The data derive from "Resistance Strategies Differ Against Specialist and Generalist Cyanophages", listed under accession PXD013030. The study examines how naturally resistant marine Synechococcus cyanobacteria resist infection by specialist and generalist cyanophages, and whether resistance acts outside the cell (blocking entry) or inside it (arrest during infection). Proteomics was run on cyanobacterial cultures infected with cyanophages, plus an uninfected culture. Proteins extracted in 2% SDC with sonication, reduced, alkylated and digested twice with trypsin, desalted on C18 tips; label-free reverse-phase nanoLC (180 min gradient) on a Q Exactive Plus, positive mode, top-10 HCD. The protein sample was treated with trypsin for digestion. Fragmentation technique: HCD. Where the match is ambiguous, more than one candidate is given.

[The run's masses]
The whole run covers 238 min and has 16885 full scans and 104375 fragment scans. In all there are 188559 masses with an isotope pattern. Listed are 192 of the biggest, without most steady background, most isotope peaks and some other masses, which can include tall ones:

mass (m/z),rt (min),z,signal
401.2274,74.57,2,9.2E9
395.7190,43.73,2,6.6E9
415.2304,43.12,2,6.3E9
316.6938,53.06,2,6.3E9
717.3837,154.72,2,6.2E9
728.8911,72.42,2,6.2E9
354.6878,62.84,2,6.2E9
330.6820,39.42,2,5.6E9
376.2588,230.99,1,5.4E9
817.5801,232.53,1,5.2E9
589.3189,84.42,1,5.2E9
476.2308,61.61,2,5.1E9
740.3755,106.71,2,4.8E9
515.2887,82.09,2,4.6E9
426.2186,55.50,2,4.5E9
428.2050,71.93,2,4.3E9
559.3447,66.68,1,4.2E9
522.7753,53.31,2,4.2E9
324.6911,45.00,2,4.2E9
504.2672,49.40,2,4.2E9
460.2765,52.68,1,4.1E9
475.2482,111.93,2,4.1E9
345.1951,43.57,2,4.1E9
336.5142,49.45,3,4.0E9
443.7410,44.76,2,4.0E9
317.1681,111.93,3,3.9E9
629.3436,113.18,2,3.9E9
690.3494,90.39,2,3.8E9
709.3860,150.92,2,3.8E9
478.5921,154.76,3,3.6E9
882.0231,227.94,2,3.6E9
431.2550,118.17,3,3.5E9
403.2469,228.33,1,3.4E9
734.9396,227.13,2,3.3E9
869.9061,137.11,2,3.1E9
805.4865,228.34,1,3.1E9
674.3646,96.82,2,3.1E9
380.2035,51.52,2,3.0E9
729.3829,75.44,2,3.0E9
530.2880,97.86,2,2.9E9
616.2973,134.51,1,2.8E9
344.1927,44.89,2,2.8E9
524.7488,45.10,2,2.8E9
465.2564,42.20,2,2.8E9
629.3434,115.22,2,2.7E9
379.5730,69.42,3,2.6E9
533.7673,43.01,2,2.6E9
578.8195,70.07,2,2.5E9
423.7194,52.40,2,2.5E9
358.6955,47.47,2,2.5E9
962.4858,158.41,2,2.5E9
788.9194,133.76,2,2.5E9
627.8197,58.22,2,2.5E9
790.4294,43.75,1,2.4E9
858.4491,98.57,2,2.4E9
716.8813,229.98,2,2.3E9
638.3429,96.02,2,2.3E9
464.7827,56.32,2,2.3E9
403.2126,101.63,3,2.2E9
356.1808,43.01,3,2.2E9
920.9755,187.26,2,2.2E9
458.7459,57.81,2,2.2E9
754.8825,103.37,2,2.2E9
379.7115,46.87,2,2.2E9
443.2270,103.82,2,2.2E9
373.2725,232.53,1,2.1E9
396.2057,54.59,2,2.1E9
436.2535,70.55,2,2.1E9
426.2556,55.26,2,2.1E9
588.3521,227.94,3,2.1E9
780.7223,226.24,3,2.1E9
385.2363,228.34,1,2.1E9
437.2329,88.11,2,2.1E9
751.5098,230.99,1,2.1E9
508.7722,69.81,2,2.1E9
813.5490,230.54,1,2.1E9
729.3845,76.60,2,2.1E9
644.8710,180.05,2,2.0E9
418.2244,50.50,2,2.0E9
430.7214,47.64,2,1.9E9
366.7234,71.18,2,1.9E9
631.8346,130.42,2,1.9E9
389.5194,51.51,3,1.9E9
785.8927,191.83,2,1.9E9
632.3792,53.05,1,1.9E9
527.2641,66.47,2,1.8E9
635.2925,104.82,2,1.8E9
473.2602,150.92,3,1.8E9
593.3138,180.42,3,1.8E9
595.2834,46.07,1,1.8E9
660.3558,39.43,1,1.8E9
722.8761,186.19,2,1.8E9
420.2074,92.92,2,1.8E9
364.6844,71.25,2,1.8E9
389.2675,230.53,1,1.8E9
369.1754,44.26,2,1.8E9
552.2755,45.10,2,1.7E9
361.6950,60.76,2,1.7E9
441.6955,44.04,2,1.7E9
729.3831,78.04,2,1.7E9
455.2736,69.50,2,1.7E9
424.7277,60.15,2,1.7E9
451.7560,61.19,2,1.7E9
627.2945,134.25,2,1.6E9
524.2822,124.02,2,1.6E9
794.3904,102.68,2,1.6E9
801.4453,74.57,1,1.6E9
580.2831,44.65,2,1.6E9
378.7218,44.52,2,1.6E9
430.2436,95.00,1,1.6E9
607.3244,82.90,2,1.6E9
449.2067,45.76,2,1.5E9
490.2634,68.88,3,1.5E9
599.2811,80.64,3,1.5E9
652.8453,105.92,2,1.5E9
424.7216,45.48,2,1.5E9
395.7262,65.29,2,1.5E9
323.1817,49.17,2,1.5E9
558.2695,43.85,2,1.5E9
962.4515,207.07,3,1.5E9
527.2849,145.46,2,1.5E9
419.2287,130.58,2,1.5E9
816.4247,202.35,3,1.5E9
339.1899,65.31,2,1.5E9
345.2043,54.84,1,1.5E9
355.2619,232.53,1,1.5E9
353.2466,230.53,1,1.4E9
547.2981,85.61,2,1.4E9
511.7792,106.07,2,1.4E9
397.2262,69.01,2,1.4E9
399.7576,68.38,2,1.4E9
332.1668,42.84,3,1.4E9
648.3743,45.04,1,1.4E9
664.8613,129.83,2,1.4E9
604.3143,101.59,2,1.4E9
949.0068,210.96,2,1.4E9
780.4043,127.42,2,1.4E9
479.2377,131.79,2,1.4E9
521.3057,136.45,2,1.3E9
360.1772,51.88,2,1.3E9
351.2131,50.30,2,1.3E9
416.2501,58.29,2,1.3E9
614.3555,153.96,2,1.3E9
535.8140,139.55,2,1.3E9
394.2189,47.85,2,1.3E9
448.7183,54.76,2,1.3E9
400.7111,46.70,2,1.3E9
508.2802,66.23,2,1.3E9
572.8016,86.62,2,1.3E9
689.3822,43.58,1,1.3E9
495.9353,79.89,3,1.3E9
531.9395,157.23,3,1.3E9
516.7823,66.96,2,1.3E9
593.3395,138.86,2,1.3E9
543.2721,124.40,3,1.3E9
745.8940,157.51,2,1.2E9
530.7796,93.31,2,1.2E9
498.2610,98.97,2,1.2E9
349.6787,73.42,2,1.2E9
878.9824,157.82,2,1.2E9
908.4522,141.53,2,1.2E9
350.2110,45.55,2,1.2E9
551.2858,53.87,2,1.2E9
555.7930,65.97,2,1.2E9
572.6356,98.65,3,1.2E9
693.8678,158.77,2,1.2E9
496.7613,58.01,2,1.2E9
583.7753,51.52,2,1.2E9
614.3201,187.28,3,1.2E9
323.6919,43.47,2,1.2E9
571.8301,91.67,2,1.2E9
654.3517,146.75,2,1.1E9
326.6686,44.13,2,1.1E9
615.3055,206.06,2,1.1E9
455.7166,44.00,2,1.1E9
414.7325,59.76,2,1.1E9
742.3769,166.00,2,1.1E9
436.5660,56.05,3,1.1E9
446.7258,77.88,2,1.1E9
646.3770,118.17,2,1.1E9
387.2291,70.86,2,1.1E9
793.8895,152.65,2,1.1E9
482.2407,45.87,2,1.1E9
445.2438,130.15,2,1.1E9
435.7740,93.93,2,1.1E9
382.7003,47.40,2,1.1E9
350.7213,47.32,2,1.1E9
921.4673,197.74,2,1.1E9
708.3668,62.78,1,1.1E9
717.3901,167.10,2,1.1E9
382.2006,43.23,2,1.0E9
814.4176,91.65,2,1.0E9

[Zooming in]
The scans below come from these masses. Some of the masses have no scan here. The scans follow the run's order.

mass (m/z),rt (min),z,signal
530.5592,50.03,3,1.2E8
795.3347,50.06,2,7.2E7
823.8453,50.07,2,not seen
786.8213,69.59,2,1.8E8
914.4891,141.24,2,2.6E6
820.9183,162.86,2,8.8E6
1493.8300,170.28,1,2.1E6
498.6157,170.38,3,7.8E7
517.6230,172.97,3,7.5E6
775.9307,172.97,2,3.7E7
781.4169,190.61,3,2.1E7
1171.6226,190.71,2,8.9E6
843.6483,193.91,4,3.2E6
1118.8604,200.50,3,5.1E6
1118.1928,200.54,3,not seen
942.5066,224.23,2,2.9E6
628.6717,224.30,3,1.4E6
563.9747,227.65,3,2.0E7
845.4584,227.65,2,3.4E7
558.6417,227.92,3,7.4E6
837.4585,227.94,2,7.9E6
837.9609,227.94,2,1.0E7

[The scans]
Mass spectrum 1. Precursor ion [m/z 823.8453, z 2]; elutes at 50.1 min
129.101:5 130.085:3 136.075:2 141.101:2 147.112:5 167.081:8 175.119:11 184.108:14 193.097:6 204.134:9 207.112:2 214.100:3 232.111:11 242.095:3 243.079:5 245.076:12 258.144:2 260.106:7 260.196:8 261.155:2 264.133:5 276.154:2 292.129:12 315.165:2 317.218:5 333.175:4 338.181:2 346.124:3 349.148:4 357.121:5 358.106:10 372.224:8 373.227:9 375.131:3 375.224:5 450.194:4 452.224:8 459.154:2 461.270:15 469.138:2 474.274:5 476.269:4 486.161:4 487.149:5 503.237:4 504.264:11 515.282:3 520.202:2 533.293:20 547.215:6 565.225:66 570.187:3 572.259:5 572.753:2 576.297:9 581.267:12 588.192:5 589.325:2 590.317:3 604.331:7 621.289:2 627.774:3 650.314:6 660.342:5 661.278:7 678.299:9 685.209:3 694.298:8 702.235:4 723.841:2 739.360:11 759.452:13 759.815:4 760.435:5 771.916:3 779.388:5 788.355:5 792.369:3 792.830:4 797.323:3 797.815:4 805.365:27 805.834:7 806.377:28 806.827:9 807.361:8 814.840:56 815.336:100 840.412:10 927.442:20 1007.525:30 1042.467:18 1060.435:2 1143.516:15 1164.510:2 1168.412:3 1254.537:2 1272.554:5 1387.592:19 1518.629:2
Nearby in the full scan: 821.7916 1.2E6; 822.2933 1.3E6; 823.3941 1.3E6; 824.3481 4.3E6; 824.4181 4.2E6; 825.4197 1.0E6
Identified fragments:
* 147.112 = y1
* 276.154 = y2
* 461.270 = y3
* 576.297 = y4
* 739.360 = y5
* 840.412 = y6
* 927.442 = y7
* 1042.467 = y8
* 1143.516 = y9
* 572.259 = y9^2
* 1272.554 = y10
* 1387.592 = y11
* 694.298 = y11^2
* 1518.629 = y12
* 759.815 = y12^2
* 260.106 = b2
* 375.131 = b3
* 129.101 = y1-H2O
* 130.085 = y1-NH3
* 258.144 = y2-H2O
* 1254.537 = y10-H2O
* 627.774 = y10-H2O^2
* 242.095 = b2-H2O
* 243.079 = b2-NH3
* 357.121 = b3-H2O
* 358.106 = b3-NH3
* 486.161 = b4-H2O
* 487.149 = b4-NH3
* 588.192 = b5-NH3
* 702.235 = b6-H2O
* 1168.412 = b10-H2O
* 232.111 = a2
* 814.840 = p-H2O^2
* 815.336 = p-NH3^2
* 245.076 = int(DE)
* 315.165 = int(K(+57.02)E)
* 346.124 = int(DET)
* 136.075 = immonium Y
Ranked matches:
  QMDETDSTYDK(+57.02)EK, unlikely, 35%
  QMDETDSTYDKE(+57.02)K, unlikely, 35%

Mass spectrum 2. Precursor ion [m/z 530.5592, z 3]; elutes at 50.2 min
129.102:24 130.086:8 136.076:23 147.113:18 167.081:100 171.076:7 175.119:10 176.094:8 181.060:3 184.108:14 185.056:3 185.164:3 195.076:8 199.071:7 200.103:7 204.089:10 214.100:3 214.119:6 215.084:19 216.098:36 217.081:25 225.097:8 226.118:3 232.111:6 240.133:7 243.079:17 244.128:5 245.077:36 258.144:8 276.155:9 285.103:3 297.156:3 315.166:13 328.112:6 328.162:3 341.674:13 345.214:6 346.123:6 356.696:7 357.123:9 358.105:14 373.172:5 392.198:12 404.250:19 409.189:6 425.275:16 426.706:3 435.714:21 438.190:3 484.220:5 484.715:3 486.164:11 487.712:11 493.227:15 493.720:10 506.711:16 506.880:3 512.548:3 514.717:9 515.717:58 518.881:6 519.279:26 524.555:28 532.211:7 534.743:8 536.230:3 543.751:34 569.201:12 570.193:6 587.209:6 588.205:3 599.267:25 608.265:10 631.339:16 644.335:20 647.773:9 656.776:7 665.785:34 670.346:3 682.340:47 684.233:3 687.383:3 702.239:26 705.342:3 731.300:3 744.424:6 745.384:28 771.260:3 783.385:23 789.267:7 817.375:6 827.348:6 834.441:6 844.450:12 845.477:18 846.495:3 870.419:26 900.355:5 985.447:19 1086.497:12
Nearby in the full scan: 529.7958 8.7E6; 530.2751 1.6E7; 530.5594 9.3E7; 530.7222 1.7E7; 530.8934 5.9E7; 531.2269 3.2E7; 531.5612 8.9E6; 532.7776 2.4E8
Identified fragments:
* 147.113 = y1
* 276.155 = y2
* 404.250 = y3
* 519.279 = y4
* 682.340 = y5
* 341.674 = y5^2
* 783.385 = y6
* 392.198 = y6^2
* 870.419 = y7
* 435.714 = y7^2
* 985.447 = y8
* 493.227 = y8^2
* 1086.497 = y9
* 543.751 = y9^2
* 665.785 = y11^2
* 731.300 = y12^2
* 129.102 = y1-H2O
* 130.086 = y1-NH3
* 258.144 = y2-H2O
* 426.706 = y7-H2O^2
* 484.220 = y8-H2O^2
* 484.715 = y8-NH3^2
* 534.743 = y9-H2O^2
* 599.267 = y10-H2O^2
* 656.776 = y11-H2O^2
* 243.079 = b2-NH3
* 357.123 = b3-H2O
* 358.105 = b3-NH3
* 486.164 = b4-H2O
* 587.209 = b5-H2O
* 702.239 = b6-H2O
* 789.267 = b7-H2O
* 232.111 = a2
* 524.555 = p-H2O^3
* 199.071 = int(TD-H2O)
* 217.081 = int(TD)
* 244.128 = int(DK)
* 245.077 = int(DE)
* 328.112 = int(DET-H2O)
* 346.123 = int(DET)
* 373.172 = int(DKE)
* 136.076 = immonium Y
Ranked matches:
  QMDETDSTYDKEK, confident, 99%

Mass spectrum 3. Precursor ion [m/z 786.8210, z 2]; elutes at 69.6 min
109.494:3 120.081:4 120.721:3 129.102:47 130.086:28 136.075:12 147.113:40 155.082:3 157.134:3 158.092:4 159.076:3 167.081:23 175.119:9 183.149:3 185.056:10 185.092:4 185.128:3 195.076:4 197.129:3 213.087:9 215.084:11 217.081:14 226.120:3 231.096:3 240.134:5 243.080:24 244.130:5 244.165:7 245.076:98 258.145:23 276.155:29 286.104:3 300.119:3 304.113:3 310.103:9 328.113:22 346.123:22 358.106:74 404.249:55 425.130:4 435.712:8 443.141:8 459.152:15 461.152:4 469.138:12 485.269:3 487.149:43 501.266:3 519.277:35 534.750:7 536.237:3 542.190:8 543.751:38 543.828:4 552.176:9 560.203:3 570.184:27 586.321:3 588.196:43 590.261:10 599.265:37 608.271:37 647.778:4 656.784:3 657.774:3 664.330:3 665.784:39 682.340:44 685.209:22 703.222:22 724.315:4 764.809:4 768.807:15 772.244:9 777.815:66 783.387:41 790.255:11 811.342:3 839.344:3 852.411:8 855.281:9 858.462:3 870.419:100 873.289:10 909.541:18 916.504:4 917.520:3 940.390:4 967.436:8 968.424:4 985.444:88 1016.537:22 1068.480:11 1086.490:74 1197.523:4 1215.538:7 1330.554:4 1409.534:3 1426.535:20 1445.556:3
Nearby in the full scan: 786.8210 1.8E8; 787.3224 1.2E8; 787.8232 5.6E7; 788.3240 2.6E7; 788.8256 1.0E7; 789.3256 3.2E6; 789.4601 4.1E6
Against scan 2, the neutral mass is about 17.03 Da lighter. Recurring here: scan 2's y5, y6, y7, y7^2, y8, y9, y9^2 and y11^2.
Identified fragments:
* 147.113 = y1
* 276.155 = y2
* 404.249 = y3
* 519.277 = y4
* 682.340 = y5
* 783.387 = y6
* 870.419 = y7
* 435.712 = y7^2
* 985.444 = y8
* 1086.490 = y9
* 543.751 = y9^2
* 1215.538 = y10
* 608.271 = y10^2
* 1330.554 = y11
* 665.784 = y11^2
* 243.080 = b2
* 358.106 = b3
* 487.149 = b4
* 588.196 = b5
* 703.222 = b6
* 790.255 = b7
* 1426.535 = b12
* 129.102 = y1-H2O
* 130.086 = y1-NH3
* 258.145 = y2-H2O
* 501.266 = y4-H2O
* 664.330 = y5-H2O
* 852.411 = y7-H2O
* 967.436 = y8-H2O
* 968.424 = y8-NH3
* 1068.480 = y9-H2O
* 534.750 = y9-H2O^2
* 1197.523 = y10-H2O
* 599.265 = y10-H2O^2
* 656.784 = y11-H2O^2
* 469.138 = b4-H2O
* 570.184 = b5-H2O
* 685.209 = b6-H2O
* 772.244 = b7-H2O
* 873.289 = b8-H2O
* 215.084 = a2
* 459.152 = a4
* 560.203 = a5
* 777.815 = p-H2O^2
* 213.087 = int(ET-H2O)
* 217.081 = int(TD)
* 231.096 = int(ET)
* 244.130 = int(DK)
* 245.076 = int(DE)
* 286.104 = int(TDS-H2O)
* 304.113 = int(TDS)
* 328.113 = int(DET-H2O)
* 346.123 = int(DET)
* 461.152 = int(DETD)
* 536.237 = int(YDKE)
* 136.075 = immonium Y
Ranked matches:
  (-17.03)-QMDETDSTYDKEK, confident, 99%

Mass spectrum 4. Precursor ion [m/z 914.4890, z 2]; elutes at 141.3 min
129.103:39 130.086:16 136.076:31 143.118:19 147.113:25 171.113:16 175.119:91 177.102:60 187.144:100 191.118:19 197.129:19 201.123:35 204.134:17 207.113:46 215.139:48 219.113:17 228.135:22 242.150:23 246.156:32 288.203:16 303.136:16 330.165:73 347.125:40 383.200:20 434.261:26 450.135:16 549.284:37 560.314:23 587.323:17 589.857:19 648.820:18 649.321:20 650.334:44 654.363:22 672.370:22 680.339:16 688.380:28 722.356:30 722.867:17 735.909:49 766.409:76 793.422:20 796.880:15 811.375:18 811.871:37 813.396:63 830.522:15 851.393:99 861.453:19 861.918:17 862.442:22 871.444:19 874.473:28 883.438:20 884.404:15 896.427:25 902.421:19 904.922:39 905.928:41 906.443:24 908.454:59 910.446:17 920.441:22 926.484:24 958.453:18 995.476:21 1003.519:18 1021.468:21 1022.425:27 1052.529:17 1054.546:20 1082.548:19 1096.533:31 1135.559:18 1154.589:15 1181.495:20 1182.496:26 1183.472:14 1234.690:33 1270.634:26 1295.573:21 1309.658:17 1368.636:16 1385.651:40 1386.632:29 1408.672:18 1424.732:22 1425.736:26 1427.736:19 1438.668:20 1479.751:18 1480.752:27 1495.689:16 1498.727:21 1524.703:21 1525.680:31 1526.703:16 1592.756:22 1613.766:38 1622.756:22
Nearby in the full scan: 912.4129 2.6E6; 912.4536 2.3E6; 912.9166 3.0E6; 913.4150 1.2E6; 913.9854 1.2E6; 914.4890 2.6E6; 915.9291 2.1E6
Identified fragments:
* 175.119 = y1
* 246.156 = y2
* 589.857 = y11^2
* 735.909 = y13^2
* 793.422 = y14^2
* 171.113 = b2
* 242.150 = b3
* 1427.736 = b13
* 383.200 = y4-NH3
* 143.118 = a2
* 136.076 = immonium Y
Ranked matches:
  VAADYERPLEVIAPGAR via the M+1 peak, likely, 75%

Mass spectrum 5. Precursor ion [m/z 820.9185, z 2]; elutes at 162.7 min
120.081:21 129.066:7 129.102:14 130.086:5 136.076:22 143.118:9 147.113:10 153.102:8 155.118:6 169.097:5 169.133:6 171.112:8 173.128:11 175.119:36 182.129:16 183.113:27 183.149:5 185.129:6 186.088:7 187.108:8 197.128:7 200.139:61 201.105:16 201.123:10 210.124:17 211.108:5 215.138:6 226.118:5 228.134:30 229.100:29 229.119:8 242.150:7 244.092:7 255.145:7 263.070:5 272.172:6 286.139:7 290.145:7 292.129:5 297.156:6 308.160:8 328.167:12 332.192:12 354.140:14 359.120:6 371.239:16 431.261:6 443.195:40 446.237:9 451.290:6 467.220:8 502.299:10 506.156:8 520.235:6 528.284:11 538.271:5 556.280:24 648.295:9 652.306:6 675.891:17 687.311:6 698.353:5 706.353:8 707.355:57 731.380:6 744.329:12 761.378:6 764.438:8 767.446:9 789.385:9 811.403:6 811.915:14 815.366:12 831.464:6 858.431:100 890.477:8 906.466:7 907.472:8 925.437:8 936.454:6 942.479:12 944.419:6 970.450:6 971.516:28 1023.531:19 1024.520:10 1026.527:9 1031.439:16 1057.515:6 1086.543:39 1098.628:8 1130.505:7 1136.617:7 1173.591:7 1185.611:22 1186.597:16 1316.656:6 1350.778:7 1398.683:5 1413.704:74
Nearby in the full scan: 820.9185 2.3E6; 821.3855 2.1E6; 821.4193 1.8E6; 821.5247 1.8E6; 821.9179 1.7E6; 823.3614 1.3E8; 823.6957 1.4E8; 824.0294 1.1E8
Identified fragments:
* 175.119 = y1
* 290.145 = y2
* 520.235 = y4
* 648.295 = y6
* 761.378 = y7
* 858.431 = y8
* 971.516 = y9
* 1086.543 = y10
* 1185.611 = y11
* 1316.656 = y12
* 1413.704 = y13
* 707.355 = y13^2
* 228.134 = b2
* 698.353 = y13-H2O^2
* 210.124 = b2-H2O
* 211.108 = b2-NH3
* 308.160 = b3-NH3
* 538.271 = b5-NH3
* 652.306 = b6-H2O
* 200.139 = a2
* 811.915 = p-H2O^2
* 129.066 = int(GA)
* 143.118 = int(LG-CO)
* 169.133 = int(VP-CO)
* 171.112 = int(LG)
* 197.128 = int(VP)
* 201.105 = int(PM-CO)
* 201.123 = int(DL-CO)
* 229.100 = int(PM)
* 229.119 = int(DL)
* 242.150 = int(LGA)
* 328.167 = int(VPM)
* 443.195 = int(PMVD)
* 556.280 = int(PMVDL)
Ranked matches:
  QVPMVDLPLGATEDR, confident, 99%

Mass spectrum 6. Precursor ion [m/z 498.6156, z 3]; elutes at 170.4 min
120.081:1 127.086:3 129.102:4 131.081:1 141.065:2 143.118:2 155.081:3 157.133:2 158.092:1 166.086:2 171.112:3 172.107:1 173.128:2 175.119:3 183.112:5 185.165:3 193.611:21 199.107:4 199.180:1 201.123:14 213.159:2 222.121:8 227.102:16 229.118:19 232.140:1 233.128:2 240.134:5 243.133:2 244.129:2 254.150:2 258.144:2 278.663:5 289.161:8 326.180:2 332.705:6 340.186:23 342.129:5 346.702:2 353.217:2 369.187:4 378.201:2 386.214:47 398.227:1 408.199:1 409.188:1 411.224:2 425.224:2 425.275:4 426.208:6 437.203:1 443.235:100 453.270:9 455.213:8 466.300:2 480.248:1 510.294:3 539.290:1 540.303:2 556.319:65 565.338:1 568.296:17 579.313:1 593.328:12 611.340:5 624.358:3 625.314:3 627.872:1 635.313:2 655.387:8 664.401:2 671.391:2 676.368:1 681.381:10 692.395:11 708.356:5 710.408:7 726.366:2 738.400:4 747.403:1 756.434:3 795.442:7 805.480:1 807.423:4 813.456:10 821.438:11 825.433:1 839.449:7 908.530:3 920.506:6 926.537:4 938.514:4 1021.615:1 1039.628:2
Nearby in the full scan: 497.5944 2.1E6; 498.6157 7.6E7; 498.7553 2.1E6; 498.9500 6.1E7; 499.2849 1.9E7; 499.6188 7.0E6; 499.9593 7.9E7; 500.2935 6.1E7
Identified fragments:
* 175.119 = y1
* 232.140 = y2
* 289.161 = y3
* 386.214 = y4
* 193.611 = y4^2
* 443.235 = y5
* 222.121 = y5^2
* 556.319 = y6
* 278.663 = y6^2
* 655.387 = y7
* 756.434 = y8
* 813.456 = y9
* 926.537 = y10
* 1039.628 = y11
* 229.118 = b2
* 455.213 = b4
* 568.296 = b5
* 681.381 = b6
* 738.400 = b7
* 839.449 = b8
* 938.514 = b9
* 158.092 = y1-NH3
* 369.187 = y4-NH3
* 426.208 = y5-NH3
* 539.290 = y6-NH3
* 795.442 = y9-H2O
* 398.227 = y9-H2O^2
* 908.530 = y10-H2O
* 1021.615 = y11-H2O
* 624.358 = y13-H2O^2
* 437.203 = b4-H2O
* 821.438 = b8-H2O
* 920.506 = b9-H2O
* 201.123 = a2
* 540.303 = a5
* 710.408 = a7
* 127.086 = int(GP-CO)
* 143.118 = int(IG-CO)
* 155.081 = int(GP)
* 171.112 = int(IG)
* 185.165 = int(VI-CO)
* 199.107 = int(PE-CO)
* 213.159 = int(VI)
* 227.102 = int(PE)
* 240.134 = int(GTV-H2O)
* 243.133 = int(EL)
* 258.144 = int(GTV)
* 340.186 = int(PEL)
* 342.129 = int(DPE)
* 453.270 = int(PELI)
* 510.294 = int(PELIG)
* 611.340 = int(PELIGT)
Ranked matches:
  IDPELIGTVIGPGGR, confident, 99%

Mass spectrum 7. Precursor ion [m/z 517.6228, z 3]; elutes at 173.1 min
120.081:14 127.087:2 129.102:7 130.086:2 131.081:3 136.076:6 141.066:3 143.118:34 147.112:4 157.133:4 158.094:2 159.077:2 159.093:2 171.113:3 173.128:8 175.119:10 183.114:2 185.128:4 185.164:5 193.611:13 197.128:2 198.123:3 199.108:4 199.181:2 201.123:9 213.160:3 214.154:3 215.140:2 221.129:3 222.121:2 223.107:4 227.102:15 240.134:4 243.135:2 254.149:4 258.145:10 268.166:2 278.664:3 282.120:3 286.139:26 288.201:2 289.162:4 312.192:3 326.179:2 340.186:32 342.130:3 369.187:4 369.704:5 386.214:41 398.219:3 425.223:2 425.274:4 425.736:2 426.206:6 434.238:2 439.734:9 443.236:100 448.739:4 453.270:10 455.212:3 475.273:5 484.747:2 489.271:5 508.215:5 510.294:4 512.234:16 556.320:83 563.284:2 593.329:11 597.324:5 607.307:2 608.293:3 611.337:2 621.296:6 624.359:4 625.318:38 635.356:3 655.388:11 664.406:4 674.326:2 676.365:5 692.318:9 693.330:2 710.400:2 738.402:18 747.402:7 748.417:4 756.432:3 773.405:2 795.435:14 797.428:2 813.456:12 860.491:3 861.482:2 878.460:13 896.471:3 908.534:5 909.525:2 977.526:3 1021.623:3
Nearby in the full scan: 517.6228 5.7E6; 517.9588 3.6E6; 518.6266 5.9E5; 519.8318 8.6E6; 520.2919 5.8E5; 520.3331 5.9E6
Against scan 6, this peptide measures about 57.02 Da heavier. The peaks in common include that scan's y4^2, y5, y5^2, y6, y6^2, y7, y8 and y9. Shifted by that mass: scan 6's b2 to 286.139, b4 to 512.234, b5 to 625.318, b6 to 738.402, b8 to 896.471.
Identified fragments:
* 175.119 = y1
* 289.162 = y3
* 386.214 = y4
* 193.611 = y4^2
* 443.236 = y5
* 222.121 = y5^2
* 556.320 = y6
* 278.664 = y6^2
* 655.388 = y7
* 756.432 = y8
* 813.456 = y9
* 171.113 = b1
* 286.139 = b2
* 512.234 = b4
* 625.318 = b5
* 738.402 = b6
* 896.471 = b8
* 158.094 = y1-NH3
* 369.187 = y4-NH3
* 426.206 = y5-NH3
* 908.534 = y10-H2O
* 1021.623 = y11-H2O
* 624.359 = y13-H2O^2
* 607.307 = b5-H2O
* 878.460 = b8-H2O
* 977.526 = b9-H2O
* 143.118 = a1
* 258.145 = a2
* 597.324 = a5
* 131.081 = int(GT-CO)
* 141.066 = int(GT-H2O)
* 159.077 = int(GT)
* 173.128 = int(TV-CO)
* 183.114 = int(TV-H2O)
* 185.164 = int(VI-CO)
* 199.108 = int(PE-CO)
* 201.123 = int(TV)
* 213.160 = int(VI)
* 215.140 = int(EL-CO)
* 227.102 = int(PE)
* 243.135 = int(EL)
* 268.166 = int(IGP)
* 340.186 = int(PEL)
* 342.130 = int(DPE)
* 453.270 = int(PELI)
* 455.212 = int(DPEL)
* 510.294 = int(PELIG)
* 611.337 = int(PELIGT)
Ranked matches:
  (+57.02)-IDPELIGTVIGPGGR, probable, 85%

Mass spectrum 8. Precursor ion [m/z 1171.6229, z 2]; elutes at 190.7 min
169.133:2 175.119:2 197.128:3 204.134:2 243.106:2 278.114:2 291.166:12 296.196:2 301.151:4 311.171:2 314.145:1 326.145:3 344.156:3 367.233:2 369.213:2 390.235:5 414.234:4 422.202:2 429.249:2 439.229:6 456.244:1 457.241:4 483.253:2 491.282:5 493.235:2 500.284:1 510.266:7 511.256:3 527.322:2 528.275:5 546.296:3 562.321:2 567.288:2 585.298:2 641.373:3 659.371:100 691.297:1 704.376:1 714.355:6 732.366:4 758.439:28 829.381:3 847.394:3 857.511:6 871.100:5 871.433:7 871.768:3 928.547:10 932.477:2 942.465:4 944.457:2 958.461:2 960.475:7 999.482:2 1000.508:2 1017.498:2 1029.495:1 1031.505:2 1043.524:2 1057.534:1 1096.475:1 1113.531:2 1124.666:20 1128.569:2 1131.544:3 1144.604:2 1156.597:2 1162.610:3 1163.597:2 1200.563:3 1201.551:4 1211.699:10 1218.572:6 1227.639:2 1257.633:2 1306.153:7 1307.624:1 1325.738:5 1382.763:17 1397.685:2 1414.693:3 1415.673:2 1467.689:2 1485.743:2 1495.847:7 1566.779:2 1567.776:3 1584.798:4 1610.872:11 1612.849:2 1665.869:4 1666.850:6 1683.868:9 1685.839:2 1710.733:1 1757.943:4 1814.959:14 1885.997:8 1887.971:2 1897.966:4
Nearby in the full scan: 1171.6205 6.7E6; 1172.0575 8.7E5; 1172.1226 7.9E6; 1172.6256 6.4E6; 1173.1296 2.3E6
Identified fragments:
* 204.134 = y2
* 291.166 = y3
* 390.235 = y4
* 491.282 = y5
* 562.321 = y6
* 659.371 = y7
* 758.439 = y8
* 857.511 = y9
* 928.547 = y10
* 1124.666 = y12
* 1211.699 = y13
* 1325.738 = y14
* 1382.763 = y15
* 1495.847 = y16
* 1610.872 = y17
* 1757.943 = y18
* 1814.959 = y19
* 1885.997 = y20
* 243.106 = b3
* 344.156 = b4
* 457.241 = b5
* 528.275 = b6
* 585.298 = b7
* 732.366 = b8
* 847.394 = b9
* 960.475 = b10
* 1017.498 = b11
* 1131.544 = b12
* 1218.572 = b13
* 1414.693 = b15
* 1485.743 = b16
* 1584.798 = b17
* 1683.868 = b18
* 326.145 = b4-H2O
* 439.229 = b5-H2O
* 510.266 = b6-H2O
* 511.256 = b6-NH3
* 567.288 = b7-H2O
* 714.355 = b8-H2O
* 829.381 = b9-H2O
* 942.465 = b10-H2O
* 999.482 = b11-H2O
* 1113.531 = b12-H2O
* 1200.563 = b13-H2O
* 1201.551 = b13-NH3
* 1566.779 = b17-H2O
* 1567.776 = b17-NH3
* 1665.869 = b18-H2O
* 1666.850 = b18-NH3
* 500.284 = a6
* 704.376 = a8
* 932.477 = a10
* 1162.610 = p-H2O^2
* 169.133 = int(PV-CO)
* 197.128 = int(PV)
* 296.196 = int(VVP)
* 367.233 = int(PVAV)
* 369.213 = int(VPAT)
* 414.234 = int(QTLA)
* 456.244 = int(PATVS)
Ranked matches:
  GGQTLAGFDLGNSPVAVVPATVSGK, confident, 99%

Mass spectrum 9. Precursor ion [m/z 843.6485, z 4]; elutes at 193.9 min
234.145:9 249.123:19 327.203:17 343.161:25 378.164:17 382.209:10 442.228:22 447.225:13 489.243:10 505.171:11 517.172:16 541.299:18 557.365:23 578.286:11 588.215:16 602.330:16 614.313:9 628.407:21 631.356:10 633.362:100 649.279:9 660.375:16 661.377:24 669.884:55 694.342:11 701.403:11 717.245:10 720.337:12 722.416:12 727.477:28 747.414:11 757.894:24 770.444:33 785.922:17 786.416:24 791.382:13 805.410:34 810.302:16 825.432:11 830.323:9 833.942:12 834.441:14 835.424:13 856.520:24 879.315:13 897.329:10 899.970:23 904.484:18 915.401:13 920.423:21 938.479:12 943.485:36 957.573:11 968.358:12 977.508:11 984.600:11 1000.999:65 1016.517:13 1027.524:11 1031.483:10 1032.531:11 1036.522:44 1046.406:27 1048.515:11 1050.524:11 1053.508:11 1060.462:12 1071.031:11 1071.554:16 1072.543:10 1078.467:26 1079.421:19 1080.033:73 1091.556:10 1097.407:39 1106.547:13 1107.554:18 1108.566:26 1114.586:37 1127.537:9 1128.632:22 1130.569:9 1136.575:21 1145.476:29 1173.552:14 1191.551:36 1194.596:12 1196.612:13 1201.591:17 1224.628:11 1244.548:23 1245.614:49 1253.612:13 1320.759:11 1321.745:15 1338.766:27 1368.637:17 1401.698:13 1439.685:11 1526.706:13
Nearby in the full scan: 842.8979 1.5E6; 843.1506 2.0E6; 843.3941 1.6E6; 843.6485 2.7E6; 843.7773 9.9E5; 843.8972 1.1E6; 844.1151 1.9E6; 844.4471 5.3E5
Identified fragments:
* 633.362 = y5
* 805.410 = y7
* 904.484 = y8
* 1032.531 = y9
* 785.922 = y14^2
* 899.970 = y16^2
* 943.485 = y17^2
* 1000.999 = y18^2
* 1036.522 = y19^2
* 1080.033 = y20^2
* 1136.575 = y21^2
* 505.171 = b6
* 810.302 = b9
* 897.329 = b10
* 1097.407 = b12
* 1114.586 = y10-NH3
* 1027.524 = y19-H2O^2
* 1071.031 = y20-H2O^2
* 879.315 = b10-H2O
* 1079.421 = b12-H2O
* 327.203 = int(VQV)
Ranked matches:
  DGM(+15.99)GGASFASAELSADSLDDRPAVQVGDPFLEK via the M+3 peak, probable, 90%

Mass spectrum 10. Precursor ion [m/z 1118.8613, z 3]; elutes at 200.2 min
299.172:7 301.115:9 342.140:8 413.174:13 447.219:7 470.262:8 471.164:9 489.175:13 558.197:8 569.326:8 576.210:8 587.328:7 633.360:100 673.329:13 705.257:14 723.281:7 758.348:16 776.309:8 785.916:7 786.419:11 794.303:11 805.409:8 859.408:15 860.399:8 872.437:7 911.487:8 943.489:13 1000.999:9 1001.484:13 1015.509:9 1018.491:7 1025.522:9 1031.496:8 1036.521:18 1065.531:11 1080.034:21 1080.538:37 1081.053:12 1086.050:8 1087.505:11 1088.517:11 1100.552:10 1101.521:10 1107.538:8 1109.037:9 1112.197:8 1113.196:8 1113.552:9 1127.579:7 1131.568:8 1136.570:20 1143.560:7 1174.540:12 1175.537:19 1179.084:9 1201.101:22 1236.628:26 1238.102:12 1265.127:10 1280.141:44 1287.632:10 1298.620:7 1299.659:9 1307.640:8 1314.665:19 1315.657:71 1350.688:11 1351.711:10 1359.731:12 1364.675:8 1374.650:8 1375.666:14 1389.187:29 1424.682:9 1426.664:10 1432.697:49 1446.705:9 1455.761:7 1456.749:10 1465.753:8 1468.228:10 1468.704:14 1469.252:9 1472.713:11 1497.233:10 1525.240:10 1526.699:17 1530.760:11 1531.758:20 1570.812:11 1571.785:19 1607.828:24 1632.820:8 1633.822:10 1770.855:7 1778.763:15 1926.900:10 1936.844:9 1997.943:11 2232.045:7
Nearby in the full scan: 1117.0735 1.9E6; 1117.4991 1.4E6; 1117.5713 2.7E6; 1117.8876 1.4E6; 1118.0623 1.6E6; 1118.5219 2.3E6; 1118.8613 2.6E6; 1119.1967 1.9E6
Identified fragments:
* 633.360 = y5
* 805.409 = y7
* 1570.812 = y14
* 785.916 = y14^2
* 943.489 = y17^2
* 1000.999 = y18^2
* 1036.521 = y19^2
* 1080.034 = y20^2
* 1136.570 = y21^2
* 1201.101 = y22^2
* 1236.628 = y23^2
* 1280.141 = y24^2
* 1315.657 = y25^2
* 1389.187 = y26^2
* 1432.697 = y27^2
* 1468.228 = y28^2
* 1525.240 = y30^2
* 489.175 = b6
* 576.210 = b7
* 723.281 = b8
* 794.303 = b9
* 1015.509 = y9-NH3
* 1127.579 = y21-H2O^2
* 471.164 = b6-H2O
* 558.197 = b7-H2O
* 705.257 = b8-H2O
* 776.309 = b9-H2O
* 1112.197 = p-H2O^3
* 299.172 = int(AVQ)
* 786.419 = y14^2+i
* 1080.538 = y20^2+i
Ranked matches:
  DGMGGASFASAELSADSLDDRPAVQVGDPFLEK via the M+2 peak, confident, 99%

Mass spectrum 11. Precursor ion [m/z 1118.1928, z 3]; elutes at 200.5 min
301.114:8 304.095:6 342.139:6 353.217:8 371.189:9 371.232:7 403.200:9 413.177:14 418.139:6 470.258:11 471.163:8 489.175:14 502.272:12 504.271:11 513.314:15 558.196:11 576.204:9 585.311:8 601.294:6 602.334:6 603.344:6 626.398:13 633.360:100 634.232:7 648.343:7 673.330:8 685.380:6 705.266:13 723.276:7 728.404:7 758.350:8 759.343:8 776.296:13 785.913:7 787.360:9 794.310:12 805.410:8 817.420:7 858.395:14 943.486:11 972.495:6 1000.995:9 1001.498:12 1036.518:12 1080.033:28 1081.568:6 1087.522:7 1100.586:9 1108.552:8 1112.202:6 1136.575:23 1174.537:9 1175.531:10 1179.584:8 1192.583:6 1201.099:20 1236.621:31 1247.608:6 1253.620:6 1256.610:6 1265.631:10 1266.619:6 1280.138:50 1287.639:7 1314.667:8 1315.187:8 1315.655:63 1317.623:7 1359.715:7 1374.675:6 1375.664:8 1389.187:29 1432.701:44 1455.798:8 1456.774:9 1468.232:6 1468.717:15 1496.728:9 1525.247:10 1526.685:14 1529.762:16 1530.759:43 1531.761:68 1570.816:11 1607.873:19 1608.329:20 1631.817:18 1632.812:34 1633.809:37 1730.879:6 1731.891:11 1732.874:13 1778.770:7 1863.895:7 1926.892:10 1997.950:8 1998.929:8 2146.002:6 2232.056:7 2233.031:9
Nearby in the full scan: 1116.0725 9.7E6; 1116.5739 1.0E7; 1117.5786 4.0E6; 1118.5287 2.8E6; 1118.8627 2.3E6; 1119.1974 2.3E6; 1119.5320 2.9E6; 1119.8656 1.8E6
Identified fragments:
* 633.360 = y5
* 805.410 = y7
* 1455.798 = y13
* 728.404 = y13^2
* 1570.816 = y14
* 785.913 = y14^2
* 943.486 = y17^2
* 1000.995 = y18^2
* 1036.518 = y19^2
* 1080.033 = y20^2
* 1136.575 = y21^2
* 1201.099 = y22^2
* 1236.621 = y23^2
* 1280.138 = y24^2
* 1315.655 = y25^2
* 1389.187 = y26^2
* 1432.701 = y27^2
* 1468.232 = y28^2
* 1496.728 = y29^2
* 1525.247 = y30^2
* 304.095 = b3
* 418.139 = b5
* 489.175 = b6
* 576.204 = b7
* 723.276 = b8
* 794.310 = b9
* 371.232 = y3-H2O
* 1192.583 = y22-NH3^2
* 471.163 = b6-H2O
* 558.196 = b7-H2O
* 705.266 = b8-H2O
* 776.296 = b9-H2O
* 1112.202 = p-H2O^3
* 1001.498 = y18^2+i
Ranked matches:
  DGMGGASFASAELSADSLDDRPAVQVGDPFLEK, confident, 99%

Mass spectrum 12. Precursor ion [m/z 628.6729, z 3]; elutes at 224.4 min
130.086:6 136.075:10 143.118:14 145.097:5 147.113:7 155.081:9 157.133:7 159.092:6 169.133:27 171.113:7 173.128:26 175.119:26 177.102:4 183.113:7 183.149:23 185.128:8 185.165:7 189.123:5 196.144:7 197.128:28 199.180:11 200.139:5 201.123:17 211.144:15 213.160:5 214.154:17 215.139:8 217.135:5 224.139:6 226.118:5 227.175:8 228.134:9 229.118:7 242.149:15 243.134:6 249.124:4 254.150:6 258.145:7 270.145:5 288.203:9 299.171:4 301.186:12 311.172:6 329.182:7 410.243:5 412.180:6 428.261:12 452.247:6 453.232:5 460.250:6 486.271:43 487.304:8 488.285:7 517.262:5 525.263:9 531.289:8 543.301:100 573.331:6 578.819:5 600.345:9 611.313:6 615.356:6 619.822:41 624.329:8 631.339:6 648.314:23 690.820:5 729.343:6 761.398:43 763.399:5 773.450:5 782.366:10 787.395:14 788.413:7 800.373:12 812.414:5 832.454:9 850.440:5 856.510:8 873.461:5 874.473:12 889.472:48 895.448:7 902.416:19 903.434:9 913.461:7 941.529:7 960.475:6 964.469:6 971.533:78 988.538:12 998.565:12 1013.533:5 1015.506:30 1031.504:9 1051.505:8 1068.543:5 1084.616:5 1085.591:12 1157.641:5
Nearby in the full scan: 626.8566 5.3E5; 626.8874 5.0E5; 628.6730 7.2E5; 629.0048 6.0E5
Identified fragments:
* 175.119 = y1
* 288.203 = y2
* 488.285 = y4
* 648.314 = y5
* 761.398 = y6
* 971.533 = y8
* 486.271 = y8^2
* 1084.616 = y9
* 201.123 = b2
* 258.145 = b3
* 329.182 = b4
* 729.343 = b8
* 800.373 = b9
* 913.461 = b10
* 183.113 = b2-H2O
* 311.172 = b4-H2O
* 410.243 = b5-H2O
* 782.366 = b9-H2O
* 895.448 = b10-H2O
* 173.128 = a2
* 301.186 = a4
* 228.134 = int(GAV)
* 242.149 = int(LGA)
Ranked matches:
  SLGAVGDEALPILC(+57.02)EALR, probable, 90%
Likely co-fragmented peptide: TAPVGGSELASLR (2+), giving b3 270.145, b9 812.414, y8 832.454, y9 889.472, y10 988.538, y11 1085.591

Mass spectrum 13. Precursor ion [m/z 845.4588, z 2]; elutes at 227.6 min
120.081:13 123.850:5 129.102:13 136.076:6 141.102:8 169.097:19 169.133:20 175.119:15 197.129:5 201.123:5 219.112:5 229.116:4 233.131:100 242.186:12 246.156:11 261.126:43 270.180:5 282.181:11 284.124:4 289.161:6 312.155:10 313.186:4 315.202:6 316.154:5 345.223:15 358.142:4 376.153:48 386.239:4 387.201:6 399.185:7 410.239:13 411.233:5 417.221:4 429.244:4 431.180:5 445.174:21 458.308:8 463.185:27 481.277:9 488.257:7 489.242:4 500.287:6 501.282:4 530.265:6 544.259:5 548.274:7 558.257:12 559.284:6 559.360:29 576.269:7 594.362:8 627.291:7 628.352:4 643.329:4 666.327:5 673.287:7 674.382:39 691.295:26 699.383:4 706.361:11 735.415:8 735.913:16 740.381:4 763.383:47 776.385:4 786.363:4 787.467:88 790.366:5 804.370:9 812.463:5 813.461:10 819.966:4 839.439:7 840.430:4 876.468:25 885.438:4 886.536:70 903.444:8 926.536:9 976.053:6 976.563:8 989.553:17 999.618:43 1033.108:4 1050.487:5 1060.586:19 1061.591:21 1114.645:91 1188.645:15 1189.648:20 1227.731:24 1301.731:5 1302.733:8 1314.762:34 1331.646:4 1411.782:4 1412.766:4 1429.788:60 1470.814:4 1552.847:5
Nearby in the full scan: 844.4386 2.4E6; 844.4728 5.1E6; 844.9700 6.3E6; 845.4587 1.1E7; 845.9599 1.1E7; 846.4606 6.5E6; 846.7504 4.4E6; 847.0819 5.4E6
Identified fragments:
* 175.119 = y1
* 246.156 = y2
* 345.223 = y3
* 458.308 = y4
* 559.360 = y5
* 674.382 = y6
* 787.467 = y7
* 886.536 = y8
* 999.618 = y9
* 1114.645 = y10
* 1227.731 = y11
* 1314.762 = y12
* 1429.788 = y13
* 261.126 = b2
* 376.153 = b3
* 463.185 = b4
* 576.269 = b5
* 691.295 = b6
* 903.444 = b8
* 1411.782 = y13-H2O
* 1412.766 = y13-NH3
* 197.129 = b2-CH4SO
* 312.155 = b3-CH4SO
* 358.142 = b3-H2O
* 399.185 = b4-CH4SO
* 445.174 = b4-H2O
* 558.257 = b5-H2O
* 673.287 = b6-H2O
* 740.381 = b7-CH4SO
* 786.363 = b7-H2O
* 885.438 = b8-H2O
* 233.131 = a2
* 548.274 = a5
* 813.461 = p-CH4SO^2
* 201.123 = int(SL)
* 229.116 = int(ID)
* 431.180 = int(DSLD)
Ranked matches:
  M(+15.99)IDSLDLVIDTIVAR, confident, 99%

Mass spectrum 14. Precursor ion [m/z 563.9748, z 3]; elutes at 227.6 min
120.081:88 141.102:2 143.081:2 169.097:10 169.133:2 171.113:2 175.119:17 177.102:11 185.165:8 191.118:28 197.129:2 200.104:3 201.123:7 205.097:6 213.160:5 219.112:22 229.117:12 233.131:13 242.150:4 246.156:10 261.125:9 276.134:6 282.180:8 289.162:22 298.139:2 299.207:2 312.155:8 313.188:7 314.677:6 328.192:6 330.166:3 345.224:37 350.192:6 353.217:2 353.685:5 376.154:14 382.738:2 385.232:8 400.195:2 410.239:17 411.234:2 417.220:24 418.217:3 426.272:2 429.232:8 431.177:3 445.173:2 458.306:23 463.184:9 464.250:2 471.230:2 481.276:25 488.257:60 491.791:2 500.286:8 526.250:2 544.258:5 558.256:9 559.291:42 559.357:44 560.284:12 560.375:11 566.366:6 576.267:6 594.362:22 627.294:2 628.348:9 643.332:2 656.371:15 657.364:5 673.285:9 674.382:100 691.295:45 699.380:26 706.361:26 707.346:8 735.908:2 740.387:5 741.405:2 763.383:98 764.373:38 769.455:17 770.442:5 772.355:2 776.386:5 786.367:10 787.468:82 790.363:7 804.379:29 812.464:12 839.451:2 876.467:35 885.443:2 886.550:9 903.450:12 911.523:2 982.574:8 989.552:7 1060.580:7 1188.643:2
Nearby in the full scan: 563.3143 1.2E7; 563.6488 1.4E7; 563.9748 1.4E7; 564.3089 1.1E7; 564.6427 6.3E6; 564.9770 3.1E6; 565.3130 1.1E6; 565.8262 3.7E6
Same neutral mass as scan 13, in a different charge state and at about the same time. Shared peaks include that scan's b8, y1, y2, y3, y4, y5, y6 and y7.
Identified fragments:
* 175.119 = y1
* 246.156 = y2
* 345.224 = y3
* 458.306 = y4
* 559.357 = y5
* 674.382 = y6
* 787.468 = y7
* 261.125 = b2
* 376.154 = b3
* 463.184 = b4
* 576.267 = b5
* 691.295 = b6
* 804.379 = b7
* 903.450 = b8
* 656.371 = y6-H2O
* 769.455 = y7-H2O
* 770.442 = y7-NH3
* 385.232 = y7-H2O^2
* 197.129 = b2-CH4SO
* 312.155 = b3-CH4SO
* 445.173 = b4-H2O
* 558.256 = b5-H2O
* 627.294 = b6-CH4SO
* 673.285 = b6-H2O
* 786.367 = b7-H2O
* 839.451 = b8-CH4SO
* 885.443 = b8-H2O
* 233.131 = a2
* 776.386 = a7
* 330.166 = int(IDT)
* 429.232 = int(IDSL)
* 431.177 = int(DSLD)
Ranked matches:
  M(+15.99)IDSLDLVIDTIVAR, confident, 99%

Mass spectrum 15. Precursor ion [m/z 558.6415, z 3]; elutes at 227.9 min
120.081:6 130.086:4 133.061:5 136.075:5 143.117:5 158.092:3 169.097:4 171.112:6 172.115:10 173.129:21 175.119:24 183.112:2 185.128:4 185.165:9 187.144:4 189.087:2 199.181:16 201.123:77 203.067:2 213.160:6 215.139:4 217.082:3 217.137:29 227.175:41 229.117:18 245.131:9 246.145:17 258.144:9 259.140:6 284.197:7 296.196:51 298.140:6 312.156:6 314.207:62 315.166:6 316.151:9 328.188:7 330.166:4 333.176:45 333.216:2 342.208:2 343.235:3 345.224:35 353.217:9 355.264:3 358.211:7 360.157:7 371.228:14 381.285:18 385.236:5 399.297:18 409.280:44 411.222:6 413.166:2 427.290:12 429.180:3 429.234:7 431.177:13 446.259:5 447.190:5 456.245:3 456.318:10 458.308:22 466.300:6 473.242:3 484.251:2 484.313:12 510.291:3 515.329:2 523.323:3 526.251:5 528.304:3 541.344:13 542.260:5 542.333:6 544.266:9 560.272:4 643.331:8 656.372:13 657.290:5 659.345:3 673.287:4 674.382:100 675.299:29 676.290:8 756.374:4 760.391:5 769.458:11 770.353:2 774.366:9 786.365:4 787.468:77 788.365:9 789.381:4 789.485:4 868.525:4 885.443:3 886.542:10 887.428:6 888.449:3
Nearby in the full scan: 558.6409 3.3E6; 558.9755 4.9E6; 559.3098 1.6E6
Against scan 14, this peptide measures about 16.00 Da lighter. Recurring here: that scan's y1, y3, y4, y6 and y7. Shifted by that mass: that scan's b2 to 245.131, b3 to 360.157, b4 to 447.190, b5 to 560.272, b6 to 675.299.
Identified fragments:
* 175.119 = y1
* 345.224 = y3
* 458.308 = y4
* 674.382 = y6
* 787.468 = y7
* 886.542 = y8
* 245.131 = b2
* 360.157 = b3
* 447.190 = b4
* 560.272 = b5
* 675.299 = b6
* 158.092 = y1-NH3
* 541.344 = y5-H2O
* 542.333 = y5-NH3
* 656.372 = y6-H2O
* 769.458 = y7-H2O
* 385.236 = y7-H2O^2
* 868.525 = y8-H2O
* 429.180 = b4-H2O
* 542.260 = b5-H2O
* 657.290 = b6-H2O
* 217.137 = a2
* 284.197 = int(IVA)
* 296.196 = int(TIV-H2O)
* 298.140 = int(IDS-H2O)
* 312.156 = int(IDT-H2O)
* 314.207 = int(TIV)
* 316.151 = int(IDS)
* 328.188 = int(DLV)
* 330.166 = int(IDT)
* 429.234 = int(IDSL)
* 431.177 = int(DSLD)
Ranked matches:
  MIDSLDLVIDTIVAR, confident, 99%

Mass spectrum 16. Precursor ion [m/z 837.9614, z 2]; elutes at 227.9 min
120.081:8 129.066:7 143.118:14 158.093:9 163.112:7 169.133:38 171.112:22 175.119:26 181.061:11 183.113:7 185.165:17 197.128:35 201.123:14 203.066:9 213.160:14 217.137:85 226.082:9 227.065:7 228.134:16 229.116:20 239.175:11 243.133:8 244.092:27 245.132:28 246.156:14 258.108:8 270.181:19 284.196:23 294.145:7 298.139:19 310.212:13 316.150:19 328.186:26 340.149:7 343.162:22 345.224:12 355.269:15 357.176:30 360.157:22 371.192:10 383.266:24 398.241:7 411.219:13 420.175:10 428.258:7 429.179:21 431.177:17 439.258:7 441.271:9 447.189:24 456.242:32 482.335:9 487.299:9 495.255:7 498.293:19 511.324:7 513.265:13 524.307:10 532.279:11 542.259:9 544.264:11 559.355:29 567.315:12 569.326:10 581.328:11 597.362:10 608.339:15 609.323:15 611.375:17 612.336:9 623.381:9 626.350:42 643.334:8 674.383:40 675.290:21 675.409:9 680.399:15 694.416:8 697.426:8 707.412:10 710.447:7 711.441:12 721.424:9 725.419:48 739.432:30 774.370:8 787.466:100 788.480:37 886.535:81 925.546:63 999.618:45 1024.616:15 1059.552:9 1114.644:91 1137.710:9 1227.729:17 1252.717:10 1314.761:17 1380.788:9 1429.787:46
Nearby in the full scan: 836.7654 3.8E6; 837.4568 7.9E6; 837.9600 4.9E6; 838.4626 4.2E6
Identified fragments:
* 175.119 = y1
* 246.156 = y2
* 345.224 = y3
* 559.355 = y5
* 674.383 = y6
* 787.466 = y7
* 886.535 = y8
* 999.618 = y9
* 1114.644 = y10
* 1227.729 = y11
* 1314.761 = y12
* 1429.787 = y13
* 245.132 = b2
* 360.157 = b3
* 447.189 = b4
* 158.093 = y1-NH3
* 429.179 = b4-H2O
* 542.259 = b5-H2O
* 217.137 = a2
* 284.196 = int(IVA)
* 298.139 = int(IDS-H2O)
* 316.150 = int(IDS)
* 328.186 = int(DLV)
* 431.177 = int(DSLD)
* 441.271 = int(LDLV)
Ranked matches:
  MIDSLDLVIDTIVAR via the M+1 peak, confident, 99%

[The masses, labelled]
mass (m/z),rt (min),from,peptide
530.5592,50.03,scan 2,QMDETDSTYDKEK
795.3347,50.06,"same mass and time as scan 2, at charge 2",QMDETDSTYDKEK
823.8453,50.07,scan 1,QMDETDSTYDK(+57.02)EK (only a guess)
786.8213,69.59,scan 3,(-17.03)-QMDETDSTYDKEK
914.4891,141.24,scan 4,VAADYERPLEVIAPGAR via the M+1 peak (uncertain)
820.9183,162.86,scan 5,QVPMVDLPLGATEDR
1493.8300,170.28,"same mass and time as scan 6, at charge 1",IDPELIGTVIGPGGR
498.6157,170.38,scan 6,IDPELIGTVIGPGGR
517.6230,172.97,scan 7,(+57.02)-IDPELIGTVIGPGGR
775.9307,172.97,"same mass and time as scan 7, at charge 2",(+57.02)-IDPELIGTVIGPGGR
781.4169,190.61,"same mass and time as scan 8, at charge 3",GGQTLAGFDLGNSPVAVVPATVSGK
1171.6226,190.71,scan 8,GGQTLAGFDLGNSPVAVVPATVSGK
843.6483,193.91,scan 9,DGM(+15.99)GGASFASAELSADSLDDRPAVQVGDPFLEK via the M+3 peak
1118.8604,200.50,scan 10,DGMGGASFASAELSADSLDDRPAVQVGDPFLEK via the M+2 peak
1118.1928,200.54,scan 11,DGMGGASFASAELSADSLDDRPAVQVGDPFLEK
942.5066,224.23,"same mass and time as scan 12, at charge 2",SLGAVGDEALPILC(+57.02)EALR
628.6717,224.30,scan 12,SLGAVGDEALPILC(+57.02)EALR
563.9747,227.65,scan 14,M(+15.99)IDSLDLVIDTIVAR
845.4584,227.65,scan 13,M(+15.99)IDSLDLVIDTIVAR
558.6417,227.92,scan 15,MIDSLDLVIDTIVAR
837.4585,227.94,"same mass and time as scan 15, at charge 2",MIDSLDLVIDTIVAR
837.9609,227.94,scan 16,MIDSLDLVIDTIVAR via the M+1 peak